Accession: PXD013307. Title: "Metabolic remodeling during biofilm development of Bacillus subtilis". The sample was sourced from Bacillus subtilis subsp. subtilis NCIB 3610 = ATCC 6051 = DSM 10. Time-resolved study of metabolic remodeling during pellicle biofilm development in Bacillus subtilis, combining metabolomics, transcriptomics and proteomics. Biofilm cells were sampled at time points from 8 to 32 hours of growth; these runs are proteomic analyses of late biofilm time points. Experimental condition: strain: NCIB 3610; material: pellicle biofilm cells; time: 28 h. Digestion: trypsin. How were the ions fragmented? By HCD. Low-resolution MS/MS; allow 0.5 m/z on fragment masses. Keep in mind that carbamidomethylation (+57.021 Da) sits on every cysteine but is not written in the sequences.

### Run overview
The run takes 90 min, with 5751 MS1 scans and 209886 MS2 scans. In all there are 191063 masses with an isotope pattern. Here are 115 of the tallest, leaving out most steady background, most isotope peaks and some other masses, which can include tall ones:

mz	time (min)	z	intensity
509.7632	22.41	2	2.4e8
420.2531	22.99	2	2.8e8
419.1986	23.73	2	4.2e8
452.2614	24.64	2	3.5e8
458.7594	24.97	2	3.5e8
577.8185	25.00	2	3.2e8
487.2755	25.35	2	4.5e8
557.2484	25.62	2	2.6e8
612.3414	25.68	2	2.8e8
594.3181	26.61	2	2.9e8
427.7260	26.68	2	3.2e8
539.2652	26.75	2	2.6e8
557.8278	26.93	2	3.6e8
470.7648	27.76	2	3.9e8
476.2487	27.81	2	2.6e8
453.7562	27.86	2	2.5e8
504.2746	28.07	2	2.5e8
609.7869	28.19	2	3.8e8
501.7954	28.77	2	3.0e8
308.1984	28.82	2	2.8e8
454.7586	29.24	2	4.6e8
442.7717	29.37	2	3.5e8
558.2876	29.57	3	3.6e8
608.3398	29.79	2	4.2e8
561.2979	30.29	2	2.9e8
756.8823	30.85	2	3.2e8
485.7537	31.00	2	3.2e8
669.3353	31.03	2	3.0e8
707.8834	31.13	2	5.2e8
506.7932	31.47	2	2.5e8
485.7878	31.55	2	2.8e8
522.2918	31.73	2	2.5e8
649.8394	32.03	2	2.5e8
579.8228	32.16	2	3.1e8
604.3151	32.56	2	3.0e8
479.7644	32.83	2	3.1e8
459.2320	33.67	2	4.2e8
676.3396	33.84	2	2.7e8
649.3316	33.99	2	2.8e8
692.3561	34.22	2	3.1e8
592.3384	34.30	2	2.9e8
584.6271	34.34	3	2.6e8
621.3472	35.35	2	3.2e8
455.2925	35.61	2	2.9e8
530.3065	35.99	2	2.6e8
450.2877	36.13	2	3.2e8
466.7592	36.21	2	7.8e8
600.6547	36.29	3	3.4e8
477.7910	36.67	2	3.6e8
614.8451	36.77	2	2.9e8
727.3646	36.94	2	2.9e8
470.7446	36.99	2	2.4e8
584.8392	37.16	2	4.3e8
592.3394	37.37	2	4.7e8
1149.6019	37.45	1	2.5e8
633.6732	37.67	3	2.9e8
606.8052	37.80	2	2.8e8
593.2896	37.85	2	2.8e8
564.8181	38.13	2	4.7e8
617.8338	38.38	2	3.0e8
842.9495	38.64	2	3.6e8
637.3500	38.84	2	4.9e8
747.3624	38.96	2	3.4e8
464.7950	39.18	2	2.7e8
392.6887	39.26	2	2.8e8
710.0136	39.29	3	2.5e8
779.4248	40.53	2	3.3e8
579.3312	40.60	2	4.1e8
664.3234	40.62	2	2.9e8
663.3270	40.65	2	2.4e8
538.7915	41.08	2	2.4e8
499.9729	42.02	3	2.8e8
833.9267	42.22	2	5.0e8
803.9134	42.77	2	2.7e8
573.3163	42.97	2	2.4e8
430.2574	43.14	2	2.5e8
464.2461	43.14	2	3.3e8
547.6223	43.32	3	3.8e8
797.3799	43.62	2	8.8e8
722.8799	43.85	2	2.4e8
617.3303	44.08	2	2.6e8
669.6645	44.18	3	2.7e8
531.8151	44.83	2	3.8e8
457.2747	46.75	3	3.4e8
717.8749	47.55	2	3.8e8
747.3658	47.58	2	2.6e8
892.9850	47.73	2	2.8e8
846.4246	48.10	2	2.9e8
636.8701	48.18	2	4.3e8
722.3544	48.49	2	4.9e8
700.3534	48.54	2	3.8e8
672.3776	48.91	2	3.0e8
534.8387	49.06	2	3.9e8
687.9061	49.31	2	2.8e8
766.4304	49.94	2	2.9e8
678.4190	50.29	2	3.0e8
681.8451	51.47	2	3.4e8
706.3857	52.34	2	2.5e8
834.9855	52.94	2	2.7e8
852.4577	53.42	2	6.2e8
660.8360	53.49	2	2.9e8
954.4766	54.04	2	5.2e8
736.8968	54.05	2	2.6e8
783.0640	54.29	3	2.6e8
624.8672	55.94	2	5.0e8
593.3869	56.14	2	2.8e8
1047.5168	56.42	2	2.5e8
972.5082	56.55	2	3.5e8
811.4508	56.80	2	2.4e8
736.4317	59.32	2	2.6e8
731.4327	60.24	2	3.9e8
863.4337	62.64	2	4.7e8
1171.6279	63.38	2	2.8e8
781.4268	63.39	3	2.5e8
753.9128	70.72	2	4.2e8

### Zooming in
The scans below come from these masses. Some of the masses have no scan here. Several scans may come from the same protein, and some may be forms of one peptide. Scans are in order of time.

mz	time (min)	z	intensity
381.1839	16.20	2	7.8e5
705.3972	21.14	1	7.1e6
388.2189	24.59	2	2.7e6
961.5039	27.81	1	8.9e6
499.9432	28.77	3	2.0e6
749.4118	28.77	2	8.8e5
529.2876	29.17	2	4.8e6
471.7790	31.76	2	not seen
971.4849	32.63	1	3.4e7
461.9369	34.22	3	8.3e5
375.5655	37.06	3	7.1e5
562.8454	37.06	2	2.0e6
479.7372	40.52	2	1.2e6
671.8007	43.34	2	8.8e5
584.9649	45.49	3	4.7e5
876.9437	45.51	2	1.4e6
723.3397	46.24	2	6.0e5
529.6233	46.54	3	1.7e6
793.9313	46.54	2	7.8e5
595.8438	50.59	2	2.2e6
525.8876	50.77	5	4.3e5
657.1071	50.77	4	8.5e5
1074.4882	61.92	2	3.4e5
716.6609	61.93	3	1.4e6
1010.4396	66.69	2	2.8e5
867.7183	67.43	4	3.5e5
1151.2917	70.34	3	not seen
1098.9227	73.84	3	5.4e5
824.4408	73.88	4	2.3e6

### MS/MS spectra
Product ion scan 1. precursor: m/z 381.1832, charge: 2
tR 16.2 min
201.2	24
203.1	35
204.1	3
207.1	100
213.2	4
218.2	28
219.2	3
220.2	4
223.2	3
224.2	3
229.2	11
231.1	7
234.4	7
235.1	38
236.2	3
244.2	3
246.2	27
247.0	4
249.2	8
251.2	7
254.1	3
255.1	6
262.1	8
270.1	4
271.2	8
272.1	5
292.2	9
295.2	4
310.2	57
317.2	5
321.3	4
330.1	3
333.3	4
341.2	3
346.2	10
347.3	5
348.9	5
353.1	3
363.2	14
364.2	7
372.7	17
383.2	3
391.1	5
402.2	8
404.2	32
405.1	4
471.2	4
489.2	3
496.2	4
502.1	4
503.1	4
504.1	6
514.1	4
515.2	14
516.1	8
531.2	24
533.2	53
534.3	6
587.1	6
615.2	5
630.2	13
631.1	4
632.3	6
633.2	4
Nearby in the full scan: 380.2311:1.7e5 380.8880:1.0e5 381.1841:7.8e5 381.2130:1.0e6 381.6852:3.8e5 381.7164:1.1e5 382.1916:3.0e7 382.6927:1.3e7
Proposed peptides: none found

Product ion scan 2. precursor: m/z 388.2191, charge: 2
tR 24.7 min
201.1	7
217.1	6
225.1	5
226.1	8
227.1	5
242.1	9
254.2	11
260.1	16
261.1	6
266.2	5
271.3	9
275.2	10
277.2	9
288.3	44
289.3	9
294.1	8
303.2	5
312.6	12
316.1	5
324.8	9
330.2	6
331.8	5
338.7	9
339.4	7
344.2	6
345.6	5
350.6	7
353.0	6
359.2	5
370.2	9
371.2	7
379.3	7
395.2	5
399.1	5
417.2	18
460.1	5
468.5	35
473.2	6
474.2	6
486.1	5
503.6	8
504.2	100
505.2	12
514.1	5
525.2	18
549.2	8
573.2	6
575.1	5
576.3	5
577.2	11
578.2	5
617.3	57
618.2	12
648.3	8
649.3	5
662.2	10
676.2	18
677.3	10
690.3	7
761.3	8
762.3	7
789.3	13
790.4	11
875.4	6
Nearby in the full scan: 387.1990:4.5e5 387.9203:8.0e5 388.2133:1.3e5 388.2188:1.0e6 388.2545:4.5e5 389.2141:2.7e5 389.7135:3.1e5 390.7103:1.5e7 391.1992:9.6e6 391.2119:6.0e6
Proposed peptides: none found

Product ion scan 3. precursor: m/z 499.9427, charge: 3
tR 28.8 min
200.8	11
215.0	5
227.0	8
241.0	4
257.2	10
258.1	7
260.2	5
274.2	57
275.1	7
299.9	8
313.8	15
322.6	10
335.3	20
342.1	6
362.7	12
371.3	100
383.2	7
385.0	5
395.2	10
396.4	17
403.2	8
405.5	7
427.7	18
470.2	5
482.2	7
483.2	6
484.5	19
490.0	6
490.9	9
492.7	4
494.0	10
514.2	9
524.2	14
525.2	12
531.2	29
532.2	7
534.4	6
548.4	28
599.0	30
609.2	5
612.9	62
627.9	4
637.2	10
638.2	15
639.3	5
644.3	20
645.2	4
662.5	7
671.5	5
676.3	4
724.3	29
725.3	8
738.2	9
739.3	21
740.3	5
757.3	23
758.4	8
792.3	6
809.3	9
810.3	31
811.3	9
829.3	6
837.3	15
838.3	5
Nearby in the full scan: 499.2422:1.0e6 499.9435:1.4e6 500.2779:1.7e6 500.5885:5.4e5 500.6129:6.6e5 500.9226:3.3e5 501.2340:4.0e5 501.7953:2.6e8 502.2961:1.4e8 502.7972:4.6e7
Proposed peptides:
- SRRPEDIIQEVR | 0.99
Peak labels: b6^2 371.3, b10^2 612.9, y2 274.2, y4 531.2, b9^2 548.4, y6 757.3, y5 644.3, b8^2 484.5, b7^2 or y7-H2O^2 427.7, b5^2 313.8, b3^2 200.8, y5^2 322.6, parent-H2O^3 494.0, y4-NH3 514.2, b2-NH3 227.0, y6 isotope 758.4, y3 403.2, b11^2 662.5, y4 isotope 532.2, b3-NH3 383.2, y10^2 627.9, y5 isotope 645.2

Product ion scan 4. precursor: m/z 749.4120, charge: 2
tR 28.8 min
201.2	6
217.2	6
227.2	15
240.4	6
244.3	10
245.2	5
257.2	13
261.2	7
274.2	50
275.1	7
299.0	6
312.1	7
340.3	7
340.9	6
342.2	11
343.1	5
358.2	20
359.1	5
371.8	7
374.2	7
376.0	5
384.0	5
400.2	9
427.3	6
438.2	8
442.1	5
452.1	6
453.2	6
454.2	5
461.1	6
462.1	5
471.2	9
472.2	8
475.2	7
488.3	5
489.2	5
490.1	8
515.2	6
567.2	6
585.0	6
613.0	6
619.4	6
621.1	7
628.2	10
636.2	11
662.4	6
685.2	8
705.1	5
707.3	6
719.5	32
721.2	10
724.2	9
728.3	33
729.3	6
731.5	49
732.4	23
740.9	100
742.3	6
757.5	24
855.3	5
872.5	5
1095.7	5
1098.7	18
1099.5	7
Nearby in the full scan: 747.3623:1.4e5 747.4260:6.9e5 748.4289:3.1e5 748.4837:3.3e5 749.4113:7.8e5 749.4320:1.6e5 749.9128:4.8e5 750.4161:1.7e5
Same neutral mass as scan 3, in a different charge state and at about the same time. Recurring here: scan 3's y2, y6 and y10^2.
Proposed peptides:
- SRRPEDIIQEVR | 0.99
Peak labels: y2 274.2, y6 757.5, y9 1098.7, b2-NH3 227.2, y2-NH3 257.2, y10^2 628.2, b2 244.3, b3 400.2, y9 isotope 1099.5, y7 872.5, b9 1095.7

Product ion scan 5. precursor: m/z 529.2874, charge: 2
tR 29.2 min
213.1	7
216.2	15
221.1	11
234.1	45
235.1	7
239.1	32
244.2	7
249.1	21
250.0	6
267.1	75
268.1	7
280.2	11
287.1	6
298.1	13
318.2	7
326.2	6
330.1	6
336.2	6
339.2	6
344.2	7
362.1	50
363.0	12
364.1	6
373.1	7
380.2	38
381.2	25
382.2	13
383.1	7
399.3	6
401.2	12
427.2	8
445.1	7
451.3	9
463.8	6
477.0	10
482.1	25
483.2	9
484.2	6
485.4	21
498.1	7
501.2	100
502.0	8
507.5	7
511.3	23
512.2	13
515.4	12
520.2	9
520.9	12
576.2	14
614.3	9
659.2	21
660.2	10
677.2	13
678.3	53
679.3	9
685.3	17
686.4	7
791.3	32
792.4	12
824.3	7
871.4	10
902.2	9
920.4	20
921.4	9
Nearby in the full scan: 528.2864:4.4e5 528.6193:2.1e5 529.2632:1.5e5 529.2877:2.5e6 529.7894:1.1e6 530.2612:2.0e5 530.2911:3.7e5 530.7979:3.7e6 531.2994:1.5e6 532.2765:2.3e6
Proposed peptides:
- HELPVTFSK | 0.99
Peak labels: b2 267.1, y6 678.3, b3-H2O 362.1, y2 234.1, b3 380.2, y7 791.3, a2 239.1, y4 482.1, b2-H2O 249.1, b6-H2O 659.2, y8 920.4, b5 576.2, b6 677.2, b3-H2O isotope 363.0, y7 isotope 792.4, b4 477.0, b6-H2O isotope 660.2, y6 isotope 679.3, parent-H2O^2 520.2, y8 isotope 921.4, y4 isotope 483.2, b7 824.3

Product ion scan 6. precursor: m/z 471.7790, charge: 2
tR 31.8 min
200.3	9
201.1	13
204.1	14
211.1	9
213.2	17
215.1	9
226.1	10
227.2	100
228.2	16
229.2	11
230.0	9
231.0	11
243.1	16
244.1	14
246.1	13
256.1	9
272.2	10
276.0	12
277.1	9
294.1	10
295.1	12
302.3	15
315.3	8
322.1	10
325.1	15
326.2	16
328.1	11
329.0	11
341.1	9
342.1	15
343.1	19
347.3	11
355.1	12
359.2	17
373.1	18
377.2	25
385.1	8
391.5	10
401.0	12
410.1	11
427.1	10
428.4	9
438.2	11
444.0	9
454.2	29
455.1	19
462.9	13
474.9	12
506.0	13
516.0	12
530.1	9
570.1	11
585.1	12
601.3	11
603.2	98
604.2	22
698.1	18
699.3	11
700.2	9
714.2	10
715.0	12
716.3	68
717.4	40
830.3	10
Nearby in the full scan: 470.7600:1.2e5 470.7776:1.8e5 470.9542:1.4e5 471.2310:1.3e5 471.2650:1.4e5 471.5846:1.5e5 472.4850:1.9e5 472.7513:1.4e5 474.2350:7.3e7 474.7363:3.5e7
Proposed peptides:
- LIIPETEK | 0.99
Peak labels: b2 227.2, y5 603.2, y6 716.3, y6 isotope 717.4, y3 377.2, y5 isotope 604.2, parent-H2O^2 462.9, y2 276.0, b3-H2O 322.1

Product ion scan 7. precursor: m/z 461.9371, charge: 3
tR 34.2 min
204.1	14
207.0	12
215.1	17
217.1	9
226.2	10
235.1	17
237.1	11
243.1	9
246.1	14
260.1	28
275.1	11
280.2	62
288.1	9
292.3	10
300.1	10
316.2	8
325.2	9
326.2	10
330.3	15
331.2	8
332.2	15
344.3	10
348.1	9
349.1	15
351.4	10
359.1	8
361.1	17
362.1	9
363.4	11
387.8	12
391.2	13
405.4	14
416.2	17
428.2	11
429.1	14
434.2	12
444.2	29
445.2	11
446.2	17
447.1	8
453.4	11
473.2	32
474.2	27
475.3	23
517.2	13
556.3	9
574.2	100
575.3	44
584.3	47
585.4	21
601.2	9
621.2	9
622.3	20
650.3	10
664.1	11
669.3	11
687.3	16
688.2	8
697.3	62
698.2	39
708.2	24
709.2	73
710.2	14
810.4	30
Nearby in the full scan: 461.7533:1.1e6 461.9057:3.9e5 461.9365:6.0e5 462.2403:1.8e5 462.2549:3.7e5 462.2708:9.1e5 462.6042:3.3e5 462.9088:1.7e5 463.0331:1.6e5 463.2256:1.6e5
Proposed peptides:
- KGELVGLIGANGAGK | 0.99
Peak labels: y7 574.2, b7 697.3, b6 584.3, y7 isotope 575.3, b8 810.4, b6 isotope 585.4, y5 446.2, y8 687.3, y4 332.2, b7^2 349.1, y2 204.1, y10^2 or y5-NH3 429.1, y6 517.2, b9^2 434.2, b4 428.2, y3 275.1, y8^2 344.3, y8 isotope 688.2

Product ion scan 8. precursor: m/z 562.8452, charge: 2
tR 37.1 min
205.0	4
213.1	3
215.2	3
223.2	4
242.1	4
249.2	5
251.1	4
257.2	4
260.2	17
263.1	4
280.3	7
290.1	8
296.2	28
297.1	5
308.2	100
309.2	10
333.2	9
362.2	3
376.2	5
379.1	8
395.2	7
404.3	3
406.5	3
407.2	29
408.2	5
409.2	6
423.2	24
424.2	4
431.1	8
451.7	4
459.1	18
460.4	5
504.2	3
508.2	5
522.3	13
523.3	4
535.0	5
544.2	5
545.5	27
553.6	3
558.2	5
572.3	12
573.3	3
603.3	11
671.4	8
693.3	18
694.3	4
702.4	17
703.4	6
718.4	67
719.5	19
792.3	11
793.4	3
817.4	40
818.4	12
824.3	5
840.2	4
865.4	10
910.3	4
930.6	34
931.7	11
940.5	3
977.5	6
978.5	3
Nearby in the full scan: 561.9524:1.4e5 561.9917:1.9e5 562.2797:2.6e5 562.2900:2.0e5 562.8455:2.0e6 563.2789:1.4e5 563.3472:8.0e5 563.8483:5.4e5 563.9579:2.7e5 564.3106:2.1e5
Proposed peptides:
- GHIVPVVYLK | 0.99
Peak labels: b3 308.2, y6 718.4, y7 817.4, y8 930.6, b4 407.2, y3 423.2, y6 isotope 719.5, b7 702.4, y2 260.2, y4 522.3, y7 isotope 818.4, y8 isotope 931.7, b6 603.3, b8 865.4, b3-H2O 290.1, a4 379.1, b7 isotope 703.4, y7^2 409.2, b4 isotope 408.2, y3 isotope 424.2, y4 isotope 523.3, y2-H2O 242.1

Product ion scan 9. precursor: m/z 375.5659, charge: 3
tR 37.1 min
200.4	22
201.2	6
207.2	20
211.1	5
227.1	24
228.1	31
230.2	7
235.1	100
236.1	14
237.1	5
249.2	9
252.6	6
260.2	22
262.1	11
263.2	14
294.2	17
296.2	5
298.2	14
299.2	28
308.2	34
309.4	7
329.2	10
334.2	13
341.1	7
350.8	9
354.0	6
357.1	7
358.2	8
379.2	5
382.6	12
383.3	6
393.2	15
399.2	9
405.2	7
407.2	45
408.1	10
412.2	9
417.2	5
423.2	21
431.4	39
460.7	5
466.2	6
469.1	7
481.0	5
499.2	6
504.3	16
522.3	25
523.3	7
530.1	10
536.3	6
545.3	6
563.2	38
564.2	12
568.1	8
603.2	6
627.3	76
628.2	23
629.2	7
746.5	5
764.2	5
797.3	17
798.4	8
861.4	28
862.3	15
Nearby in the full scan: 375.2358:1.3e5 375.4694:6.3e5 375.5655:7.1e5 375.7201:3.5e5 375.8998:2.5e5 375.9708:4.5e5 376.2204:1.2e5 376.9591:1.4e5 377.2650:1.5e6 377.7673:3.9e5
The same neutral mass as scan 8, at another charge and at about the same time. Recurring here: scan 8's b3, b4, b6, y2, y3 and y4.
Proposed peptides:
- GHIVPVVYLK | 0.98
Peak labels: b4 407.2, b3 308.2, y4 522.3, y2 260.2, y3 423.2, b5 504.3, b4 isotope 408.1, y3-H2O 405.2, y4 isotope 523.3, b6 603.2, a4 379.2

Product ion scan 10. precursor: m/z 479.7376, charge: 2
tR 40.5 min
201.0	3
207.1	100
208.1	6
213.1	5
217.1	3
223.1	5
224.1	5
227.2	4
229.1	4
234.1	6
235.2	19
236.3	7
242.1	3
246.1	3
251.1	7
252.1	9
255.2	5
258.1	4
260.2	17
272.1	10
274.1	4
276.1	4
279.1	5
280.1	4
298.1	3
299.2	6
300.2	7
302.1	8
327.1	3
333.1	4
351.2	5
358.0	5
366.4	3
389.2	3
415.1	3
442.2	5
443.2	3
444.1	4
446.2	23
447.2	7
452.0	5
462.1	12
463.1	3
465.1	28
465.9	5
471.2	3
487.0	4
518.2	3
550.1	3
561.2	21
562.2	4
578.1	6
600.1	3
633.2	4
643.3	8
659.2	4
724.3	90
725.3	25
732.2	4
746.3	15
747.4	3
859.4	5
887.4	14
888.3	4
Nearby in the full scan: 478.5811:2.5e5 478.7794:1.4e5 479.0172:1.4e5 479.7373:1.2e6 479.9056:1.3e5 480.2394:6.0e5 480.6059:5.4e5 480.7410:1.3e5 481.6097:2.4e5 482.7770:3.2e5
Proposed peptides:
- AYYDWLK | 0.99
Peak labels: a2 207.1, y5 724.3, y5 isotope 725.3, y3 446.2, y4 561.2, b2 235.2, y2 260.2, y6 887.4, y4-H2O^2 272.1, y3 isotope 447.2, y6 isotope 888.3, y4 isotope 562.2, b2-H2O 217.1, y2-H2O 242.1

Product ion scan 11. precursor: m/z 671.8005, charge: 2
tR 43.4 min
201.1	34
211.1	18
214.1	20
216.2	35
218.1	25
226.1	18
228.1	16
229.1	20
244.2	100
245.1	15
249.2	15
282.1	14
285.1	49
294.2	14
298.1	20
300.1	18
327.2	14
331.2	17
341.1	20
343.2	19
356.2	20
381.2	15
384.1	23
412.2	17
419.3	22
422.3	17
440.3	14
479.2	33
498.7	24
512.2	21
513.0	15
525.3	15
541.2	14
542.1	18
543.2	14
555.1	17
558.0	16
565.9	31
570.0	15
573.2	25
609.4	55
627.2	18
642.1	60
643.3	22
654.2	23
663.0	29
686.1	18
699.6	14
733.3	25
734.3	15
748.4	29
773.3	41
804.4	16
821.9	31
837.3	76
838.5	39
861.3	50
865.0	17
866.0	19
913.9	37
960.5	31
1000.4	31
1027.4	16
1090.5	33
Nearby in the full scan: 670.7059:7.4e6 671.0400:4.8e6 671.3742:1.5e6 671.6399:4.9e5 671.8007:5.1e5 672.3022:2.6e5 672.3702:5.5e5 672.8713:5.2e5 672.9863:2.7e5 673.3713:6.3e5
Proposed peptides:
- GWVNIMYGCDK | 0.99
Peak labels: b2 244.2, y5 642.1, y6 773.3, a2 216.2, y4 479.2, y8 1000.4, parent-H2O^2 663.0, y5 isotope 643.3, b3 343.2, b2-H2O 226.1

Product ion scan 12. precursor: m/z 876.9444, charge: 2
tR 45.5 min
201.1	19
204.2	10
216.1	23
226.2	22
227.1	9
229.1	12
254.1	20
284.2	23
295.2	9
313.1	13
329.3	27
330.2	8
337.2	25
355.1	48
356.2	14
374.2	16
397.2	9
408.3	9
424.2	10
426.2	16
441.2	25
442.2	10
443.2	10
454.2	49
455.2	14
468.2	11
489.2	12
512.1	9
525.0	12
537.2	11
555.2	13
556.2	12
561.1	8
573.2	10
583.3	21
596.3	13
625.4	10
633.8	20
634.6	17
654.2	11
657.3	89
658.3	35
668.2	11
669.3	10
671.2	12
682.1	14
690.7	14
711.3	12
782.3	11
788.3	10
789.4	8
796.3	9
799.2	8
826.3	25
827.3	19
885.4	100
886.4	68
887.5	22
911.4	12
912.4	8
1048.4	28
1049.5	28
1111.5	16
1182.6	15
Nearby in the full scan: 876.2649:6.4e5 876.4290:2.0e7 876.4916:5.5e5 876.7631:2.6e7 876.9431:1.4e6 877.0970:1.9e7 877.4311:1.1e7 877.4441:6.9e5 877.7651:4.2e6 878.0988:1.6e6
Proposed peptides:
- TNLLEASIEQAGYTSR | 0.90
Peak labels: b3 329.3, b2 216.1, y5 583.3, y10 1111.5, y11 1182.6, b7-H2O 711.3, y8 911.4, y6 654.2, y7 782.3, b4-H2O 424.2, b6-NH3 625.4, y8 isotope 912.4

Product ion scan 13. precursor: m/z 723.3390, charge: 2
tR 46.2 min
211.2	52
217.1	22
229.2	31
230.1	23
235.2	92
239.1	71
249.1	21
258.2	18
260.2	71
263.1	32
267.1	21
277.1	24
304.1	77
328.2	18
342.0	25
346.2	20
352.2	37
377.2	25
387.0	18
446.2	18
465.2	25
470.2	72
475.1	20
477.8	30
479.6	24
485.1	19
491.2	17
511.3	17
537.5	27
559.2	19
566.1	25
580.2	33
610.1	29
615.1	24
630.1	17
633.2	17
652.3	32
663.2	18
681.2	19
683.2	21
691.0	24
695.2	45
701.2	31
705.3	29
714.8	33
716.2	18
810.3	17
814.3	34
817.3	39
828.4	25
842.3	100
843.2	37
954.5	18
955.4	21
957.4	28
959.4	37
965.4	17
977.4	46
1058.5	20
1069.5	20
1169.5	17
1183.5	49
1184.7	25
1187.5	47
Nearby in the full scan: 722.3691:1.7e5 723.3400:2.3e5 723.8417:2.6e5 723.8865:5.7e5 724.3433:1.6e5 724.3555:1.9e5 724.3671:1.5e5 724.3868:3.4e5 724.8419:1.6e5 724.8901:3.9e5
Proposed peptides:
- YVNNIFEFDER | 0.99
Peak labels: y6 842.3, a2 235.2, y2 304.1, y9 1183.5, y5 695.2, y6 isotope 843.2, parent-H2O^2 714.8, b2 263.1, y9 isotope 1184.7, b3 377.2, y7 955.4, y8 1069.5, b4 491.2

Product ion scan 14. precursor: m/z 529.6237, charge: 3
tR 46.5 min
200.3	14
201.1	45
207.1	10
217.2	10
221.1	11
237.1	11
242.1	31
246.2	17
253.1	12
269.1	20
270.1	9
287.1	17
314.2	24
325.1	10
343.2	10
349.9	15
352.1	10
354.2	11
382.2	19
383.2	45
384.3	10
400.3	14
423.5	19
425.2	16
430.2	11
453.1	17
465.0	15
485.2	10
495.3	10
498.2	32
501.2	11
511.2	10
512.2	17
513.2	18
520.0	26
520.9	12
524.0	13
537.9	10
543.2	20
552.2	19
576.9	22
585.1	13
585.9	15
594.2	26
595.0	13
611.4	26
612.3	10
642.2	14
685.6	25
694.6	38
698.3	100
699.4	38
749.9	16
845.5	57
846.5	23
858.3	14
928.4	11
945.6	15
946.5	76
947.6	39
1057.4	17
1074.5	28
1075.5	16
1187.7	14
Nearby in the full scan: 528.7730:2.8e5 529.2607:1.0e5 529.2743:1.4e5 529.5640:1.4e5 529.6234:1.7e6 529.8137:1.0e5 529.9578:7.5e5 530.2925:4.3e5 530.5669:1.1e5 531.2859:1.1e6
Proposed peptides:
- AQSLLQTFSLDHVK | 0.99
Peak labels: y6 698.3, y8 946.5, y7 845.5, y3 383.2, y8 isotope 947.6, y12^2 694.6, y6 isotope 699.4, y4 498.2, y9 1074.5, y5 611.4, y7 isotope 846.5, b3-H2O 269.1, y7^2 423.5, b4-H2O 382.2, y2 246.2, b3 287.1, y9 isotope 1075.5, y6^2 349.9, b4 400.3, y10 1187.7, y5 isotope 612.3, y9^2 537.9, a5 485.2, y3 isotope 384.3, b5-H2O 495.3

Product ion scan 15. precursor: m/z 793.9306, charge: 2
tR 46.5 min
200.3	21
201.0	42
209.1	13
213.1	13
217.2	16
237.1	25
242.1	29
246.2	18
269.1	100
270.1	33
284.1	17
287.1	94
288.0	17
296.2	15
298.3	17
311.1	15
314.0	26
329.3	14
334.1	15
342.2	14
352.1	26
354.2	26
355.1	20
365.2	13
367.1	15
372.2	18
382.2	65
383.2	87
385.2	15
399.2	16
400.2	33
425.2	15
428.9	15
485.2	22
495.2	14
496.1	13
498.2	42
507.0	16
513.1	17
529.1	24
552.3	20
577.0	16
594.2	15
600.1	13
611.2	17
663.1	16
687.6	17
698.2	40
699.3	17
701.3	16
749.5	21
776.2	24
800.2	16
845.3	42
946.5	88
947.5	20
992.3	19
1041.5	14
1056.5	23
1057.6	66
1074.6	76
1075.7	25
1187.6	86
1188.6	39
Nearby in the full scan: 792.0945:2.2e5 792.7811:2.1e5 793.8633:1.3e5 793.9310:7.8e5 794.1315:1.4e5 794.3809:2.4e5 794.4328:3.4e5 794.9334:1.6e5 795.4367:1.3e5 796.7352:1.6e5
Same neutral mass as scan 14, in a different charge state and at about the same time. Shared peaks include that scan's y3, y4, y5, y6, y7, y8, y9 and y10.
Proposed peptides:
- AQSLLQTFSLDHVK | 0.99
Peak labels: b3-H2O 269.1, b3 287.1, y8 946.5, y3 383.2, y10 1187.6, y9 1074.6, b4-H2O 382.2, y7 845.3, y4 498.2, y6 698.2, y10 isotope 1188.6, b4 400.2, y9 isotope 1075.7, y9-H2O 1056.5, a5 485.2, y8 isotope 947.5, y2 246.2, a4 372.2, b5 513.1, y6 isotope 699.3, y5 611.2, y10^2 or y5-NH3 594.2, b5-H2O 495.2, y3-H2O 365.2

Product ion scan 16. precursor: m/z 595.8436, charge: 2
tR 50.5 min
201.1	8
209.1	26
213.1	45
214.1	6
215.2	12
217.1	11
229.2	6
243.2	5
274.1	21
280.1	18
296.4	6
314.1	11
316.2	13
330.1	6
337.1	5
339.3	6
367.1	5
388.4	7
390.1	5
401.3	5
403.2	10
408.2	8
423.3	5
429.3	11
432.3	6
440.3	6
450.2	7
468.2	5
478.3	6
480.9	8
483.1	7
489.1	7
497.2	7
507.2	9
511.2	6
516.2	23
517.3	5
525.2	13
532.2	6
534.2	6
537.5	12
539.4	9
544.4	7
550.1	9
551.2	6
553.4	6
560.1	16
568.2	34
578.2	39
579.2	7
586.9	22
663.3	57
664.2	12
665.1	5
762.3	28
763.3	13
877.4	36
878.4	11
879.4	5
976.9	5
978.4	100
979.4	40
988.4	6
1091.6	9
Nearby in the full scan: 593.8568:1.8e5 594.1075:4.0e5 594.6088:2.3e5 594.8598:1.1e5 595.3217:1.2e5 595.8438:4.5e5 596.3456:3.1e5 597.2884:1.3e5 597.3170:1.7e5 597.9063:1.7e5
Proposed peptides:
- VLTDVFLEVR | 0.99
Peak labels: y8 978.4, y5 663.3, b2 213.1, y8 isotope 979.4, y7 877.4, y6 762.3, y4 516.2, parent-H2O^2 586.9, y2 274.1, y6 isotope 763.3, y5 isotope 664.2, y9-H2O^2 537.5, b4 429.3, y7 isotope 878.4, b3 314.1, y3 403.2, y9 1091.6, y8-H2O^2 480.9, b5-NH3 511.2, y4 isotope 517.3, a4 401.3

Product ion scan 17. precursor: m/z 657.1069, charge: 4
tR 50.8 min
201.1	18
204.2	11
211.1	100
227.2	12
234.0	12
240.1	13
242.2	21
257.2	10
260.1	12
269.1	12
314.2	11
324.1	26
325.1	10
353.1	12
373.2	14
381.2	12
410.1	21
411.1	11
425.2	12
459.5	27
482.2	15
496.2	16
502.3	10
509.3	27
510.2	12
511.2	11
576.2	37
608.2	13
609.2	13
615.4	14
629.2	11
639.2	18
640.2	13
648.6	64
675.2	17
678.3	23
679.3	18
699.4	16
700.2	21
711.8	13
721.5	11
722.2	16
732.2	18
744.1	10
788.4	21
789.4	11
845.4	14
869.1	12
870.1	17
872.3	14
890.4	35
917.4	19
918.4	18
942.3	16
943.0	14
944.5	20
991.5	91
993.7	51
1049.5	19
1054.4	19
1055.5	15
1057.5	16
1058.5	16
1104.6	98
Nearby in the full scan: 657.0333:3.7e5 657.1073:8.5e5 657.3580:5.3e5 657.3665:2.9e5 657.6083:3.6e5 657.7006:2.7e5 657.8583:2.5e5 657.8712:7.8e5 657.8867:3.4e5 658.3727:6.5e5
Relative to scan 5, this peptide measures about 1567.84 Da heavier. Recurring here: that scan's y2, y4 and y6.
Proposed peptides:
- AQSLLQTFSLDHVKHELPVTFSK | 0.90
Peak labels: y19-H2O^2 1104.6, y6 678.3, y9 1057.5, y4 482.2, y12^2 or b13-H2O^2 711.8, y2 234.0, y3 381.2, b3-H2O 269.1, y15^2 869.1

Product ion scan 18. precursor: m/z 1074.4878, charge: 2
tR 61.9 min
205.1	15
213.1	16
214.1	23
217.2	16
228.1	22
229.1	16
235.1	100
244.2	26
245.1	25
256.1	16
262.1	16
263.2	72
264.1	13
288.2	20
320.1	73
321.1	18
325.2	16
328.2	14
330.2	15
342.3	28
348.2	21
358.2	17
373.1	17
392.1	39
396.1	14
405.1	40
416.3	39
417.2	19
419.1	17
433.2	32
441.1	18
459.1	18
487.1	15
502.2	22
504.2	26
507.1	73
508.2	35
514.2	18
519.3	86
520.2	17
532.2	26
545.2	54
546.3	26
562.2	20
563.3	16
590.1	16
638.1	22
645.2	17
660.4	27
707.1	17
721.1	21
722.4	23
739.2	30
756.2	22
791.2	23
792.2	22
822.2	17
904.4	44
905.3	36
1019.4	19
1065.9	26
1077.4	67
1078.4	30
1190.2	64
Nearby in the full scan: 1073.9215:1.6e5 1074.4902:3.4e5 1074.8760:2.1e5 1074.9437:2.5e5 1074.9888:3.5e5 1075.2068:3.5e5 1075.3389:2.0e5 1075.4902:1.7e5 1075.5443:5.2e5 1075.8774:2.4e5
Proposed peptides:
- DFEDMTYGLGDLMDELRK | 0.99
Peak labels: a2 235.1, b4 507.1, b2 263.2, y4 545.2, y7 904.4, y3 416.3, b3 392.1, b6 739.2, y5 660.4, y4 isotope 546.3, y6 791.2, b5 638.1, b6-H2O 721.1, y8 1019.4

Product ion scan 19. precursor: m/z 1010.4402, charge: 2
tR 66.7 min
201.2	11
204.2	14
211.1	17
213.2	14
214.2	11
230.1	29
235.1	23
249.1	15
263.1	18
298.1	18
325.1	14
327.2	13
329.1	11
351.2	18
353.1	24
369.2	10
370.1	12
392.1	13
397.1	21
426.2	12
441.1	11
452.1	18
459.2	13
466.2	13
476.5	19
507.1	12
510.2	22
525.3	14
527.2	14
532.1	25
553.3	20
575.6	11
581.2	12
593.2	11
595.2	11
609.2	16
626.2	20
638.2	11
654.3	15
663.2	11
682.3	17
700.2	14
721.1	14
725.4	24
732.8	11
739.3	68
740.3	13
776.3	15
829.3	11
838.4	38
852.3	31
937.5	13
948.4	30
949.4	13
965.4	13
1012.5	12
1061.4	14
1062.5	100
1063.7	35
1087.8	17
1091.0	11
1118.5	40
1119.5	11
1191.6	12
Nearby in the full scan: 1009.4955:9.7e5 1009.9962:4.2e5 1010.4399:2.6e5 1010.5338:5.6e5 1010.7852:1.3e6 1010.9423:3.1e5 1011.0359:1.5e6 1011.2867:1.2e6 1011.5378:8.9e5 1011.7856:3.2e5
Compared with scan 18, this peptide measures about 128.10 Da lighter. Recurring here: that scan's b2, b3, b4, b5 and b6. Shifted by that mass: that scan's y5 to 532.1 (y4 here), y6 to 663.2 (y5 here), y7 to 776.3 (y6 here).
Proposed peptides:
- DFEDMTYGLGDLMDELR | 0.99
Peak labels: b6 739.3, y10 1118.5, y8 948.4, y4 532.1, a2 235.1, b2 263.1, y6 776.3, y9 1061.4, b6-H2O 721.1, b6 isotope 740.3, b3 392.1, y8 isotope 949.4, b4 507.1, b5 638.2, y10 isotope 1119.5, y5 663.2

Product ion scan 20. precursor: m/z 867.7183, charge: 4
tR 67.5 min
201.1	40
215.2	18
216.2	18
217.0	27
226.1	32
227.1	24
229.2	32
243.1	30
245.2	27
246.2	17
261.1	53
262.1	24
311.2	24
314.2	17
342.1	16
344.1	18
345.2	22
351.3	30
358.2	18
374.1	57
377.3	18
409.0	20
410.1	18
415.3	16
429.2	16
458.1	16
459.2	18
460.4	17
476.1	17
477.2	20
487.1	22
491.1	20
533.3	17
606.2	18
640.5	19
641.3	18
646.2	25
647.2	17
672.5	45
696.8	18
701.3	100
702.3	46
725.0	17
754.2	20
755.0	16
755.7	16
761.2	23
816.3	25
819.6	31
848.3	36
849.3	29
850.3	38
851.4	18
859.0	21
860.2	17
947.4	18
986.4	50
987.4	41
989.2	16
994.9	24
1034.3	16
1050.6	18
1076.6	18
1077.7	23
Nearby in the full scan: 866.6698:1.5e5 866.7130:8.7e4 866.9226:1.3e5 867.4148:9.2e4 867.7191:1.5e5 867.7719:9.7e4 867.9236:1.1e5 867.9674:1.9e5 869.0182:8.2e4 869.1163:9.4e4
Proposed peptides:
- LM(ox)LIQAFLSKPDMYVIDEPFIGLDPISTKR with an M+1 precursor | 0.80
- LMLIQAFLSKPDM(ox)YVIDEPFIGLDPISTKR with an M+1 precursor | 0.05
The peaks do not settle the modification site.
Peak labels (top candidate): y6 701.3, b3 374.1, b2 261.1, y9 986.4, y6 isotope 702.3, y12^2 672.5, y6^2 351.3, y7 816.3, y4 491.1, a4 459.2

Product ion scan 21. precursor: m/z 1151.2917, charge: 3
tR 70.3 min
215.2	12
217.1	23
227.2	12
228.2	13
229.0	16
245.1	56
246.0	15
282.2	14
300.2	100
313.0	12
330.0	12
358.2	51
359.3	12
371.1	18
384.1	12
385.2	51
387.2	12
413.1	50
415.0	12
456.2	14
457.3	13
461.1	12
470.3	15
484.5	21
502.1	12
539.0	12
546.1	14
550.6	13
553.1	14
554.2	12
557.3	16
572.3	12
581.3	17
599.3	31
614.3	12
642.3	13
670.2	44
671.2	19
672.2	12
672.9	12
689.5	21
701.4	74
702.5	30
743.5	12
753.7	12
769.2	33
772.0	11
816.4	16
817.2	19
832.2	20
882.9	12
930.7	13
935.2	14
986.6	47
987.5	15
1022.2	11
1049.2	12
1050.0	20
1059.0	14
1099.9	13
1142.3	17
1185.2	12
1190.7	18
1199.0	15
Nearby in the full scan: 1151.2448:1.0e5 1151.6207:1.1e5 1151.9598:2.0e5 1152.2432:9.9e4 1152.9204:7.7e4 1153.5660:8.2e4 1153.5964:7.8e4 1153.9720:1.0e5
Proposed peptides:
- LMLIQAFLSKPDMYVIDEPFIGLDPISTKR with an M+1 precursor | 0.90
Peak labels: b5^2 300.2, y6 701.4, b2 245.1, b3 358.2, y9 986.6, b5 599.3, y6 isotope 702.5, a2 217.1, b5-H2O 581.3, y7 816.4, y9 isotope 987.5, a6 642.3, b3 isotope 359.3, y3-NH3 387.2

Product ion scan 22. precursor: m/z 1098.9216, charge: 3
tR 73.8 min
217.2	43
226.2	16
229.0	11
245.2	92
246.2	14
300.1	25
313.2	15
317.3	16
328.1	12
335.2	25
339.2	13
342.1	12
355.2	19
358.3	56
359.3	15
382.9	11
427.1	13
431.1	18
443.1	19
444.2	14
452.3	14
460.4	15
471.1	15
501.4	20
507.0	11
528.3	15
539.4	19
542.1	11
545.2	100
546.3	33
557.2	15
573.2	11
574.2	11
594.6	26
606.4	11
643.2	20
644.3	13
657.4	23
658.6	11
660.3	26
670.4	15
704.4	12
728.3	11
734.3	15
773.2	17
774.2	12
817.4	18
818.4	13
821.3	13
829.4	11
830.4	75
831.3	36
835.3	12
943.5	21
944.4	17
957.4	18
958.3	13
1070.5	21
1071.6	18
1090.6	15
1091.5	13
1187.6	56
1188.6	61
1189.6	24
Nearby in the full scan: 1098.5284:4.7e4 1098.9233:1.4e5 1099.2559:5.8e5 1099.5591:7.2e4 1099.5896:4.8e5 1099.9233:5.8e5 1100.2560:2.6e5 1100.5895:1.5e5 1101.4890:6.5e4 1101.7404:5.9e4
Proposed peptides:
- LMLIQAFLSKPDMYVIDEPFIGLDPISTK | 0.99
Peak labels: y5 545.2, b2 245.2, y8 830.4, b3 358.3, y11 1187.6, a2 217.2, y8 isotope 831.3, y5 isotope 546.3, y6 660.3, y3 335.2, y9 943.5, y6-NH3 643.2, y4-NH3 431.1, b7 817.4, b4 471.1, y10 1090.6, b3 isotope 359.3, b6 or b12-H2O^2 670.4, y10 isotope 1091.5, b10^2 573.2

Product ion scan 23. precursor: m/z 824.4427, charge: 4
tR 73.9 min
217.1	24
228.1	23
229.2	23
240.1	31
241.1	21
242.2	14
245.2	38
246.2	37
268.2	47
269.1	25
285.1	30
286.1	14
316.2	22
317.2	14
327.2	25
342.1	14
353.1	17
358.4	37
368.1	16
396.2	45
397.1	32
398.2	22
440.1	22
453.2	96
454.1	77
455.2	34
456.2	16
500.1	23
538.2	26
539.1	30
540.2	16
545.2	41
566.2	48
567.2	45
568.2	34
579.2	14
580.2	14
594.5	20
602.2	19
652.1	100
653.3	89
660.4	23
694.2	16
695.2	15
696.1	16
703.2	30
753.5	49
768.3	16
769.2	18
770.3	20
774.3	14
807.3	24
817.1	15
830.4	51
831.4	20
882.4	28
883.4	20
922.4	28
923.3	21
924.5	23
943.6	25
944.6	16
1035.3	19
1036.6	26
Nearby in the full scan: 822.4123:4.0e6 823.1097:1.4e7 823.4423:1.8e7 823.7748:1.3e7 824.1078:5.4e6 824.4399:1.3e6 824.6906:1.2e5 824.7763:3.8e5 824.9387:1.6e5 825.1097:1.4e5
Same neutral mass as scan 22, at another charge and at about the same time. The peaks in common include scan 22's b2, b3, y5, y6, y8 and y9.
Proposed peptides:
- LMLIQAFLSKPDMYVIDEPFIGLDPISTK | 0.90
Peak labels: y8 830.4, y5 545.2, b2 245.2, b3 358.4, y9 943.6, a2 217.1, y6 660.4, y11^2 594.5, y8 isotope 831.4, y9 isotope 944.6

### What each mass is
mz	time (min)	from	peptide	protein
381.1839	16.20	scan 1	no label	-
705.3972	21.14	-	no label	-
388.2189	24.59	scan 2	no label	-
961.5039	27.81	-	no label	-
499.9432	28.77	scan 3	SRRPEDIIQEVR	miaB
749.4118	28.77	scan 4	SRRPEDIIQEVR	miaB
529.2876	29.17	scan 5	HELPVTFSK	ythP
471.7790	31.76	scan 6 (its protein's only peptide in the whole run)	LIIPETEK	yutK (rests on one peptide)
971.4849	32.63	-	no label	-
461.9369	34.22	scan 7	KGELVGLIGANGAGK	ythP
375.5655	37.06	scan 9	GHIVPVVYLK	cheA
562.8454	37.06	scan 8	GHIVPVVYLK	cheA
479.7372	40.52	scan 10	AYYDWLK	gbsR
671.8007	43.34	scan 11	GWVNIMYGCDK	miaB
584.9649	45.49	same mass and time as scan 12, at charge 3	TNLLEASIEQAGYTSR	ythP
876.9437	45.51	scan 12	TNLLEASIEQAGYTSR	ythP
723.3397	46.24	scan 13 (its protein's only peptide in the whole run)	YVNNIFEFDER	yrkA (rests on one peptide)
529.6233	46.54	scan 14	AQSLLQTFSLDHVK	ythP
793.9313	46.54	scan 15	AQSLLQTFSLDHVK	ythP
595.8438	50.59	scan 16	VLTDVFLEVR	ythP
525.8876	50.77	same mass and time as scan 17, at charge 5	AQSLLQTFSLDHVKHELPVTFSK	ythP
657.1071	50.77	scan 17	AQSLLQTFSLDHVKHELPVTFSK	ythP
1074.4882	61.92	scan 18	DFEDMTYGLGDLMDELRK	miaB
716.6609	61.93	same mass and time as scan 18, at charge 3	DFEDMTYGLGDLMDELRK	miaB
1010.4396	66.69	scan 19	DFEDMTYGLGDLMDELR	miaB
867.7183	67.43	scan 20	LM(ox)LIQAFLSKPDMYVIDEPFIGLDPISTKR with an M+1 precursor (site uncertain)	ythP
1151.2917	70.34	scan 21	LMLIQAFLSKPDMYVIDEPFIGLDPISTKR with an M+1 precursor	ythP
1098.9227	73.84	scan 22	LMLIQAFLSKPDMYVIDEPFIGLDPISTK	ythP
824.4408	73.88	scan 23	LMLIQAFLSKPDMYVIDEPFIGLDPISTK	ythP

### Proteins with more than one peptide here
- Scans 3, 4, 11, 18 and 19: 4 peptides of tRNA-2-methylthio-N(6)-dimethylallyladenosine synthase (miaB, O31778). These scans cover residues 213-223, 239-250 and 273-290 of its 509 residues.
- Scans 5, 7, 12, 14, 15, 16, 17, 20, 21, 22 and 23: 8 peptides of Uncharacterized ABC transporter ATP-binding protein YthP (ythP, O34977). These scans cover residues 2-17, 20-44, 106-128 and 134-163 of its 236 residues.